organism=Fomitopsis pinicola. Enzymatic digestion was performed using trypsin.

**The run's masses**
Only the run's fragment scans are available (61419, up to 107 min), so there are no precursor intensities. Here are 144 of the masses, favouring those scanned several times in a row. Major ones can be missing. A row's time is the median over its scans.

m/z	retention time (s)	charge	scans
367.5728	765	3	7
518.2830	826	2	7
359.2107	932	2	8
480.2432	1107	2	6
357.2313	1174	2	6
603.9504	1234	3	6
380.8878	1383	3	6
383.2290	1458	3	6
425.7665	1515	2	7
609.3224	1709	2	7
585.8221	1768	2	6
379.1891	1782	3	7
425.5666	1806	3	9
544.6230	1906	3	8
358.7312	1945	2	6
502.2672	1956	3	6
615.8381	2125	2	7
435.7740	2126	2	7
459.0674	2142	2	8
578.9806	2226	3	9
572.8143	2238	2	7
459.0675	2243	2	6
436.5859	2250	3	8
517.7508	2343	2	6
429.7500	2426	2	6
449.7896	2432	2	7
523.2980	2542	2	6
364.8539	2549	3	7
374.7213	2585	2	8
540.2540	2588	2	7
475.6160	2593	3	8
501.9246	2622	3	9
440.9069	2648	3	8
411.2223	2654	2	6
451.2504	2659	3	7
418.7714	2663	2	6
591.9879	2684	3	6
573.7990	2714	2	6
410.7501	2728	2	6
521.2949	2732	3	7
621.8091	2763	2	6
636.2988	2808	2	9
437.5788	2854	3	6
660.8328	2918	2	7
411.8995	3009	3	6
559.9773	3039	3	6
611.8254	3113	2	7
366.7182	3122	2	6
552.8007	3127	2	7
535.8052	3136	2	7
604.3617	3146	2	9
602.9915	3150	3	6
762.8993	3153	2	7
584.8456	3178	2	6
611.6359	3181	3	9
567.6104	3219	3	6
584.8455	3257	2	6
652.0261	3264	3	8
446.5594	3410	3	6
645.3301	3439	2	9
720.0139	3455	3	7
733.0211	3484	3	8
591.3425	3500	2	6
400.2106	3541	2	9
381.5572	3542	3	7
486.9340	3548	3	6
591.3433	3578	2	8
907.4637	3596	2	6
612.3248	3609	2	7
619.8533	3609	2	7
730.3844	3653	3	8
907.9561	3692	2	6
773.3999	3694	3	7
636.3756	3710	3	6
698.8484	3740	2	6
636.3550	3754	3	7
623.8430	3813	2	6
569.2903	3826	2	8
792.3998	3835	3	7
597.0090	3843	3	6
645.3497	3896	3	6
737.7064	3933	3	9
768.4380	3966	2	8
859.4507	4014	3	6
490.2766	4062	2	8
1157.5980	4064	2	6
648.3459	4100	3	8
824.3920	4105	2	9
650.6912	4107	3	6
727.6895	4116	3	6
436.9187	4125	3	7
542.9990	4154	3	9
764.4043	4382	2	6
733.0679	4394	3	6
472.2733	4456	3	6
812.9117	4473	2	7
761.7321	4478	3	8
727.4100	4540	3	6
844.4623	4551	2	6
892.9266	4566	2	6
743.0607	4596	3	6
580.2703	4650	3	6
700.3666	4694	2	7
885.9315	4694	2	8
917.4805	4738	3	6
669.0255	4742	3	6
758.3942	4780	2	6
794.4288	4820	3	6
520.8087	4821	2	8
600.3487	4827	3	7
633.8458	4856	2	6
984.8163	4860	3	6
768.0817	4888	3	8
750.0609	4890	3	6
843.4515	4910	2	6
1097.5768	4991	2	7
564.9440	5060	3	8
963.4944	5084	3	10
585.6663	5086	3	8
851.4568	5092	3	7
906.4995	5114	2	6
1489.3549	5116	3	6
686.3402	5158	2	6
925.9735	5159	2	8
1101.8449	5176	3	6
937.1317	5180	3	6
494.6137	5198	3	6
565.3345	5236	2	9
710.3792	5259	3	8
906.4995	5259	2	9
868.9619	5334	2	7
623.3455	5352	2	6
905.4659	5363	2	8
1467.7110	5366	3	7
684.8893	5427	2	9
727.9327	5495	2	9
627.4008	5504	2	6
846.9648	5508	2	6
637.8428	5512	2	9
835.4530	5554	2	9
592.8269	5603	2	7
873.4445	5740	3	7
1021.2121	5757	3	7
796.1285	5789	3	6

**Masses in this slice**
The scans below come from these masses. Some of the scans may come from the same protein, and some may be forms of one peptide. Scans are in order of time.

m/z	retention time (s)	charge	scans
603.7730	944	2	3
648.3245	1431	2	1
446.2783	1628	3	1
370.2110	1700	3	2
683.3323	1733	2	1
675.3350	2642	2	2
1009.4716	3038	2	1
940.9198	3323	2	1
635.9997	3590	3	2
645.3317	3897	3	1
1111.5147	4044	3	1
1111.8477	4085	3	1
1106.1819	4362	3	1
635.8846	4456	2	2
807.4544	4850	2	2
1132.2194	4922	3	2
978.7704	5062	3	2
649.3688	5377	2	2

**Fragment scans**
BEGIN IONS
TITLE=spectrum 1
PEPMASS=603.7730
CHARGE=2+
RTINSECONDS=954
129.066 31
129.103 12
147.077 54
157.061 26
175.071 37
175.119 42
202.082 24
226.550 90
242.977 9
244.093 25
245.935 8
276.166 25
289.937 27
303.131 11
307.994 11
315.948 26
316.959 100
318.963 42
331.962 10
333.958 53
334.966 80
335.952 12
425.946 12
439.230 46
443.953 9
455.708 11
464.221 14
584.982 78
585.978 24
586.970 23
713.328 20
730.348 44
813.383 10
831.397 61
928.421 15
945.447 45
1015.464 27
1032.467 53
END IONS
Best candidate: SSSNTQYYTR, secure, 99%
Protein: Pyruvate dehydrogenase E1 component subunit alpha (FOMPIDRAFT_1032244, S8E0E0, Fomitopsis schrenkii)
Fragment ions:
* 175.119 = y1
* 276.166 = y2
* 439.230 = y3
* 730.348 = y5
* 831.397 = y6
* 945.447 = y7
* 1032.467 = y8
* 175.071 = b2
* 713.328 = y5-NH3
* 813.383 = y6-H2O
* 928.421 = y7-NH3
* 464.221 = y7-H2O²⁺
* 157.061 = b2-H2O
* 244.093 = b3-H2O
* 147.077 = a2
* 202.082 = SN internal
* 303.131 = SNT internal

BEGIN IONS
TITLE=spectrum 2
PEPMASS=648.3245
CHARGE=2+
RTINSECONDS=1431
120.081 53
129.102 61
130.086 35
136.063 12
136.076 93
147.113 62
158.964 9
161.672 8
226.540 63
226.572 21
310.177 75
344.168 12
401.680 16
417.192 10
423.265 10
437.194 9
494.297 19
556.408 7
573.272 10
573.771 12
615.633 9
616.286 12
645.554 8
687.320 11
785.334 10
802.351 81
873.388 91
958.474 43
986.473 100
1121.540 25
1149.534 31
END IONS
Best candidate: RMEQAADALYK, secure, 99%
Protein: Pyruvate dehydrogenase E1 component subunit alpha (FOMPIDRAFT_1032244, S8E0E0, Fomitopsis schrenkii)
Fragment ions:
* 147.113 = y1
* 310.177 = y2
* 423.265 = y3
* 494.297 = y4
* 417.192 = b3
* 616.286 = b5
* 687.320 = b6
* 344.168 = b6²⁺
* 802.351 = b7
* 401.680 = b7²⁺
* 873.388 = b8
* 437.194 = b8²⁺
* 986.473 = b9
* 1149.534 = b10
* 129.102 = y1-H2O
* 130.086 = y1-NH3
* 1121.540 = y10-H2O
* 958.474 = a9
* 136.076 = imm(Y)

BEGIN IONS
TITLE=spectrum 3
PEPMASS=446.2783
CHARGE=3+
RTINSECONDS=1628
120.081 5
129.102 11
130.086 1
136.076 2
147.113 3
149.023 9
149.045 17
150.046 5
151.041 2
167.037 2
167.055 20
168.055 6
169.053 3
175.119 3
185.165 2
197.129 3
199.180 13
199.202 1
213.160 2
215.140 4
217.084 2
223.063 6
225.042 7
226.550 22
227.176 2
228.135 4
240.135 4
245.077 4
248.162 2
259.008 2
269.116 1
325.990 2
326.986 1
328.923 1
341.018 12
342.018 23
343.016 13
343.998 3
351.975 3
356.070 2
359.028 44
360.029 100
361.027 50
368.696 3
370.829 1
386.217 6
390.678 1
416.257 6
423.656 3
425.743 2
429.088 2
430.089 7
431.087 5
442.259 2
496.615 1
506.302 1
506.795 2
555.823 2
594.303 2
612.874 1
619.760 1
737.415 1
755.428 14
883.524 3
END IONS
Best candidate: LIVQKPLEPATK, probable, 90%
Protein: CTP synthase (FOMPIDRAFT_1149950, S8FG62, Fomitopsis schrenkii)
Fragment ions:
* 147.113 = y1
* 248.162 = y2
* 416.257 = y4
* 755.428 = y7
* 883.524 = y8
* 442.259 = y8²⁺
* 506.302 = y9²⁺
* 555.823 = y10²⁺
* 227.176 = b2
* 129.102 = y1-H2O
* 130.086 = y1-NH3
* 737.415 = y7-H2O
* 199.180 = a2

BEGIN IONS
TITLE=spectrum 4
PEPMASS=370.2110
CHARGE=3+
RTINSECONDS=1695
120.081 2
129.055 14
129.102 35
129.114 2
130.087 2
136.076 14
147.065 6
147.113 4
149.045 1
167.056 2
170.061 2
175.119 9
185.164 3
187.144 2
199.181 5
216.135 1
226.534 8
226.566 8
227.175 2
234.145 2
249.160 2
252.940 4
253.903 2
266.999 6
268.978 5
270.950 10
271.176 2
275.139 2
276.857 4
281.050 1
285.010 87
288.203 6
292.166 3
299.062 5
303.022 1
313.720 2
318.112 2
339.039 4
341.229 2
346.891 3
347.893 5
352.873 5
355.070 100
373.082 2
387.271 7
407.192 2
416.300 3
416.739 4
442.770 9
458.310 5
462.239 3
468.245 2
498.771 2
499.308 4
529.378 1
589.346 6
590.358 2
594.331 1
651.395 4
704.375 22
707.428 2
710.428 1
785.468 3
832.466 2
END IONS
Best candidate: IYKDMAVIR, secure, 99%
Protein: Pyruvate dehydrogenase E1 component subunit alpha (FOMPIDRAFT_1032244, S8E0E0, Fomitopsis schrenkii)
Fragment ions:
* 175.119 = y1
* 288.203 = y2
* 387.271 = y3
* 458.310 = y4
* 589.346 = y5
* 704.375 = y6
* 832.466 = y7
* 416.739 = y7²⁺
* 271.176 = y2-NH3
* 249.160 = a2
* 129.114 = imm(R)
* 136.076 = imm(Y)

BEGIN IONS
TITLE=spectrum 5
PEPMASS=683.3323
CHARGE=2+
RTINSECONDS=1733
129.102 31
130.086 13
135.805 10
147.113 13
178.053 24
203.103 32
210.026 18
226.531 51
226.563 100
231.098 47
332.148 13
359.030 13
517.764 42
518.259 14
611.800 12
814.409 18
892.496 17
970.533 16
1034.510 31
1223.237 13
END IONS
Best candidate: TETPDLNM[Oxidation]TVTK, probable, 90%
Protein: Pyruvate dehydrogenase E1 component subunit alpha (FOMPIDRAFT_1032244, S8E0E0, Fomitopsis schrenkii)
Fragment ions:
* 147.113 = y1
* 517.764 = y9²⁺
* 231.098 = b2
* 332.148 = b3
* 129.102 = y1-H2O
* 130.086 = y1-NH3
* 203.103 = a2

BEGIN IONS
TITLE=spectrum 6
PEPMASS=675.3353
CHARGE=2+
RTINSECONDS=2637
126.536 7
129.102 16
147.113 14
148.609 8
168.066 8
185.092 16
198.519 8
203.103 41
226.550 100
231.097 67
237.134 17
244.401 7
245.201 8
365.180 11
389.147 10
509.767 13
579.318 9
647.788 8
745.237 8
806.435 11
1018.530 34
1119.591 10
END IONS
Relative to scan 5, this peptide measures about 15.99 Da lighter. The peaks in common include scan 5's b2 and y1. Moved by the same mass, divided by the ion's charge: scan 5's y9²⁺ to 509.767.
Best candidate: TETPDLNMTVTK, probable, 90%
Protein: Pyruvate dehydrogenase E1 component subunit alpha (FOMPIDRAFT_1032244, S8E0E0, Fomitopsis schrenkii)
Fragment ions:
* 147.113 = y1
* 579.318 = y5
* 806.435 = y7
* 1018.530 = y9
* 509.767 = y9²⁺
* 231.097 = b2
* 129.102 = y1-H2O
* 203.103 = a2

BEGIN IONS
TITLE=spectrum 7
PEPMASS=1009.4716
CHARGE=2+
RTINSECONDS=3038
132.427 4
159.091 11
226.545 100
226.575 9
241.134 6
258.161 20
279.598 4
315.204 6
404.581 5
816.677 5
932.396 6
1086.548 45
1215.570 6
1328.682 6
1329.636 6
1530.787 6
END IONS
Best candidate: WVDSSDLEPETQTTNPAK, uncertain, 60%; else something else, uncertain, 40%
Protein: CTP synthase (FOMPIDRAFT_1149950, S8FG62, Fomitopsis schrenkii), if the peptide is right
Fragment ions:
* 315.204 = y3
* 1086.548 = y10
* 1215.570 = y11
* 1328.682 = y12
* 932.396 = b8
* 258.161 = a2
* 159.091 = imm(W)

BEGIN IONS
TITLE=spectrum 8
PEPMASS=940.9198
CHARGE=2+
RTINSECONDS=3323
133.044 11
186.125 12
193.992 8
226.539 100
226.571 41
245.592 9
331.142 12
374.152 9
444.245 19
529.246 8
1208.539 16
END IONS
Best candidate: NVC[Carbamidomethyl]GLEGATSGEFDPEAK, uncertain, 60%; else something else, uncertain, 40%
Protein: CTP synthase (FOMPIDRAFT_1149950, S8FG62, Fomitopsis schrenkii), if the peptide is right
Fragment ions:
* 444.245 = y4
* 1208.539 = y12
* 374.152 = b3
* 186.125 = a2
* 331.142 = C[Carbamidomethyl]GL internal
* 133.044 = imm(C(cam))

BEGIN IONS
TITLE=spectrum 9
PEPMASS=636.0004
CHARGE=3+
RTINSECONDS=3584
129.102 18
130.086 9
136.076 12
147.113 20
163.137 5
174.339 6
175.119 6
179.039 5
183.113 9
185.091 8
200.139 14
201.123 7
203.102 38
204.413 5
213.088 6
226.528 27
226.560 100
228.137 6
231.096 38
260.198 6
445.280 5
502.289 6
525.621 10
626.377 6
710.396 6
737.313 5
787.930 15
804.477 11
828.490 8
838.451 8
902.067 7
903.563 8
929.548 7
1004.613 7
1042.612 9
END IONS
Compared with scan 6, the neutral mass is about 556.32 Da heavier. The peaks in common include scan 6's b2 and y1. Shifted by that mass, divided by the ion's charge: scan 6's y9²⁺ to 787.930 (y14²⁺ here).
Best candidate: TETPDLNMTVTKDSLLK, probable, 90%
Protein: Pyruvate dehydrogenase E1 component subunit alpha (FOMPIDRAFT_1032244, S8E0E0, Fomitopsis schrenkii)
Fragment ions:
* 147.113 = y1
* 260.198 = y2
* 804.477 = y7
* 903.563 = y8
* 1004.613 = y9
* 787.930 = y14²⁺
* 525.621 = y14³⁺
* 838.451 = y15²⁺
* 231.096 = b2
* 129.102 = y1-H2O
* 130.086 = y1-NH3
* 213.088 = b2-H2O
* 203.102 = a2

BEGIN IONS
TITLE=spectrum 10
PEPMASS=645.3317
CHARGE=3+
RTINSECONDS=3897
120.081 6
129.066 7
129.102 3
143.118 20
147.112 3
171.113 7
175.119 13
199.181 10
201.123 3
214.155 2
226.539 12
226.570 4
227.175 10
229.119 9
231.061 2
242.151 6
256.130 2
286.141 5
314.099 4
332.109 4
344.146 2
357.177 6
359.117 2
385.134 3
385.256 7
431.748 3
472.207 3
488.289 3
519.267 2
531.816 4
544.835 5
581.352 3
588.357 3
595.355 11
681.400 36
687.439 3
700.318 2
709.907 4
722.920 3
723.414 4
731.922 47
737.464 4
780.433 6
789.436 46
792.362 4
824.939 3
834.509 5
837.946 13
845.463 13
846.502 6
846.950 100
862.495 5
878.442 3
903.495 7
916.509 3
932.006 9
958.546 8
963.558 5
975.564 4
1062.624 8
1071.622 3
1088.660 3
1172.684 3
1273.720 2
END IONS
Best candidate: LGLRPTVFEEGSEAWSR, probable, 90%
Protein: CTP synthase (FOMPIDRAFT_1149950, S8FG62, Fomitopsis schrenkii)
Fragment ions:
* 175.119 = y1
* 519.267 = y4
* 792.362 = y7
* 171.113 = b2
* 737.464 = b7
* 143.118 = a2
* 120.081 = imm(F)
Probable co-eluting peptide: AGIDDTATTLIYTGRPLR, 3+, precursor 645.35. Ions: b2 129.066, b3 242.151, b4 357.177, y3 385.256, b5 472.207, y9 1088.660

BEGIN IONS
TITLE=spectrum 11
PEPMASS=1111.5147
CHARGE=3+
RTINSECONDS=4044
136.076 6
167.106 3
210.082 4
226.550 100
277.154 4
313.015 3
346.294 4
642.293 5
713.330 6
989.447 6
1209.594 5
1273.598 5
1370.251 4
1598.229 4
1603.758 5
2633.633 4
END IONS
Best candidate: YLEKPVATYAMYGDGASNQGQVFEAYNM[Oxidation]AK, uncertain, 60%; else something else, uncertain, 40%
Protein: Pyruvate dehydrogenase E1 component subunit alpha (FOMPIDRAFT_1032244, S8E0E0, Fomitopsis schrenkii), if the peptide is right
Fragment ions:
* 642.293 = y5
* 713.330 = y6
* 989.447 = y8
* 1273.598 = y11
* 277.154 = b2
* 1209.594 = y11-CH4SO
* 136.076 = imm(Y)

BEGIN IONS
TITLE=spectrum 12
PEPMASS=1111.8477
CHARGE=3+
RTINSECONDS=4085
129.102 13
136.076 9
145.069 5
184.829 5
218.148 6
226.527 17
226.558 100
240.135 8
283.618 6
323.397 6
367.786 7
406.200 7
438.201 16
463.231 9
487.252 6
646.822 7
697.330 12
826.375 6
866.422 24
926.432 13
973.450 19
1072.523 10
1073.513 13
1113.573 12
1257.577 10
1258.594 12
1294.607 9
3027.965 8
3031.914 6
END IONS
Best candidate: YLEKPVATYAM[Oxidation]YGDGASNQGQVFEAYNMAK isolated at M+1, probable, 90%
Protein: Pyruvate dehydrogenase E1 component subunit alpha (FOMPIDRAFT_1032244, S8E0E0, Fomitopsis schrenkii)
Fragment ions:
* 218.148 = y2
* 463.231 = y4
* 697.330 = y6
* 826.375 = y7
* 973.450 = y8
* 1072.523 = y9
* 1257.577 = y11
* 406.200 = b3
* 129.102 = y1-H2O
* 136.076 = imm(Y)

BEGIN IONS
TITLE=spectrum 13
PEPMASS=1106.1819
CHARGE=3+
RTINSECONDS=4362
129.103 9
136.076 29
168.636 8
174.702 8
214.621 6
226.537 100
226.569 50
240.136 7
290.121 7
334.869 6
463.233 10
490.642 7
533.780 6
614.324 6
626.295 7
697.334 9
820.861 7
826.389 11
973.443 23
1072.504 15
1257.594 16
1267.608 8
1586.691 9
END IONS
Best candidate: YLEKPVATYAMYGDGASNQGQVFEAYNMAK, uncertain, 60%; else something else, uncertain, 40%
Protein: Pyruvate dehydrogenase E1 component subunit alpha (FOMPIDRAFT_1032244, S8E0E0, Fomitopsis schrenkii), if the peptide is right
Fragment ions:
* 463.233 = y4
* 626.295 = y5
* 697.334 = y6
* 973.443 = y8
* 1072.504 = y9
* 1257.594 = y11
* 129.103 = y1-H2O
* 614.324 = b5-NH3
* 136.076 = imm(Y)

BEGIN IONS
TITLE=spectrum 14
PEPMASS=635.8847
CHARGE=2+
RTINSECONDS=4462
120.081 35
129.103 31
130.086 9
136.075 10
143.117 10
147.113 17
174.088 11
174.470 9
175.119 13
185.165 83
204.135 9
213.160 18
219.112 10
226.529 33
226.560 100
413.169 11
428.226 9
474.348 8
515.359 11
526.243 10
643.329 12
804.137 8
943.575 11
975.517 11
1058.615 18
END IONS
Best candidate: VIDDVTIVLVGK, secure, 99%
Protein: CTP synthase (FOMPIDRAFT_1149950, S8FG62, Fomitopsis schrenkii)
Fragment ions:
* 147.113 = y1
* 204.135 = y2
* 515.359 = y5
* 943.575 = y9
* 1058.615 = y10
* 213.160 = b2
* 643.329 = b6
* 129.103 = y1-H2O
* 130.086 = y1-NH3
* 185.165 = a2

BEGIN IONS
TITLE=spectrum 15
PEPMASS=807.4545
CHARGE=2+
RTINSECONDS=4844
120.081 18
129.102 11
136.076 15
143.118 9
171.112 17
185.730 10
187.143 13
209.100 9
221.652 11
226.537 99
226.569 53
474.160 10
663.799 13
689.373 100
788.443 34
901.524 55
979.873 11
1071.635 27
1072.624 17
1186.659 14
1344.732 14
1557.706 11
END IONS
Best candidate: AVVSADGILVPGGFGVR, probable, 90%
Protein: CTP synthase (FOMPIDRAFT_1149950, S8FG62, Fomitopsis schrenkii)
Fragment ions:
* 689.373 = y7
* 788.443 = y8
* 901.524 = y9
* 1071.635 = y11
* 1186.659 = y12
* 1344.732 = y14
* 171.112 = b2
* 143.118 = a2
* 120.081 = imm(F)

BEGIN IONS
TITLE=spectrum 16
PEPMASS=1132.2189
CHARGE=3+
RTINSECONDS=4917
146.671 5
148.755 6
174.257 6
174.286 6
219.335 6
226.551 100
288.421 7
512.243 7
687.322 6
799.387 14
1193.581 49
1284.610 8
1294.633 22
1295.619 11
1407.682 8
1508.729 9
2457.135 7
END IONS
Best candidate: GFC[Carbamidomethyl]HLAIGQEAVSVGM[Oxidation]VNTLTPEDNIISSYR, uncertain, 60%; else something else, uncertain, 40%
Protein: Pyruvate dehydrogenase E1 component subunit alpha (FOMPIDRAFT_1032244, S8E0E0, Fomitopsis schrenkii), if the peptide is right
Fragment ions:
* 512.243 = y4
* 1193.581 = y10
* 1294.633 = y11
* 1407.682 = y12
* 1508.729 = y13
* 799.387 = b7

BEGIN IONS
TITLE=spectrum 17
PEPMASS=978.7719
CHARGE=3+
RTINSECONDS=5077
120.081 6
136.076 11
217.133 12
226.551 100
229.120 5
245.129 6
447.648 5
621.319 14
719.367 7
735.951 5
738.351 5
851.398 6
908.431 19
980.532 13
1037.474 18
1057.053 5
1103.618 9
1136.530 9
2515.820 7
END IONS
Best candidate: ASPFPEDDKM[Oxidation]WTDVYVEGTEPAFMR, uncertain, 60%; else something else, uncertain, 40%
Protein: Pyruvate dehydrogenase E1 component subunit alpha (FOMPIDRAFT_1032244, S8E0E0, Fomitopsis schrenkii), if the peptide is right
Fragment ions:
* 621.319 = y5
* 908.431 = y8
* 1037.474 = y9
* 120.081 = imm(F)
* 136.076 = imm(Y)

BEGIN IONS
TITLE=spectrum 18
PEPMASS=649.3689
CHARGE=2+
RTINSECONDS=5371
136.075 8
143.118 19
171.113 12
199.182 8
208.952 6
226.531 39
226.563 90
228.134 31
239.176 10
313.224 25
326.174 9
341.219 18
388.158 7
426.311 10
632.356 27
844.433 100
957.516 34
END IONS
Best candidate: GLGLLPDLIAC[Carbamidomethyl]R, probable, 90%
Protein: CTP synthase (FOMPIDRAFT_1149950, S8FG62, Fomitopsis schrenkii)
Fragment ions:
* 632.356 = y5
* 844.433 = y7
* 957.516 = y8
* 171.113 = b2
* 228.134 = b3
* 341.219 = b4
* 143.118 = a2
* 313.224 = a4

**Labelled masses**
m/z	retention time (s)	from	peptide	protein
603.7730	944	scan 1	SSSNTQYYTR	Pyruvate dehydrogenase E1 component subunit alpha (S8E0E0)
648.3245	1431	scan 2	RMEQAADALYK	Pyruvate dehydrogenase E1 component subunit alpha (S8E0E0)
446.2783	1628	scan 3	LIVQKPLEPATK	CTP synthase (S8FG62)
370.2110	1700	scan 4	IYKDMAVIR	Pyruvate dehydrogenase E1 component subunit alpha (S8E0E0)
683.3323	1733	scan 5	TETPDLNM[Oxidation]TVTK	Pyruvate dehydrogenase E1 component subunit alpha (S8E0E0)
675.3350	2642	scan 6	TETPDLNMTVTK	Pyruvate dehydrogenase E1 component subunit alpha (S8E0E0)
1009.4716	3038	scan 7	WVDSSDLEPETQTTNPAK (uncertain)	CTP synthase (S8FG62), if the peptide is right
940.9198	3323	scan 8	NVC[Carbamidomethyl]GLEGATSGEFDPEAK (uncertain)	CTP synthase (S8FG62), if the peptide is right
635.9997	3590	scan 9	TETPDLNMTVTKDSLLK	Pyruvate dehydrogenase E1 component subunit alpha (S8E0E0)
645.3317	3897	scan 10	LGLRPTVFEEGSEAWSR	CTP synthase (S8FG62)
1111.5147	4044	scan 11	YLEKPVATYAMYGDGASNQGQVFEAYNM[Oxidation]AK (uncertain)	Pyruvate dehydrogenase E1 component subunit alpha (S8E0E0), if the peptide is right
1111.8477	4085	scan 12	YLEKPVATYAM[Oxidation]YGDGASNQGQVFEAYNMAK isolated at M+1	Pyruvate dehydrogenase E1 component subunit alpha (S8E0E0)
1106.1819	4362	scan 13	YLEKPVATYAMYGDGASNQGQVFEAYNMAK (uncertain)	Pyruvate dehydrogenase E1 component subunit alpha (S8E0E0), if the peptide is right
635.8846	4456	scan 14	VIDDVTIVLVGK	CTP synthase (S8FG62)
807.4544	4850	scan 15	AVVSADGILVPGGFGVR	CTP synthase (S8FG62)
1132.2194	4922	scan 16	GFC[Carbamidomethyl]HLAIGQEAVSVGM[Oxidation]VNTLTPEDNIISSYR (uncertain)	Pyruvate dehydrogenase E1 component subunit alpha (S8E0E0), if the peptide is right
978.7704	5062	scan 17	ASPFPEDDKM[Oxidation]WTDVYVEGTEPAFMR (uncertain)	Pyruvate dehydrogenase E1 component subunit alpha (S8E0E0), if the peptide is right
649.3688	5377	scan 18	GLGLLPDLIAC[Carbamidomethyl]R	CTP synthase (S8FG62)

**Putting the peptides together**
- Scans 1, 2, 4, 5, 6, 9 and 12: 6 peptides of Pyruvate dehydrogenase E1 component subunit alpha (FOMPIDRAFT_1032244, S8E0E0, Fomitopsis schrenkii). These scans cover residues 56-92, 192-221 and 245-254 of its 400 residues. Scans 11, 13, 16 and 17 may belong here too.
- Scans 3, 10, 14, 15 and 18: 5 peptides of CTP synthase (FOMPIDRAFT_1149950, S8FG62, Fomitopsis schrenkii). These scans cover residues 205-228, 303-314, 368-384 and 458-474 of its 608 residues. Scans 7 and 8 may belong here too.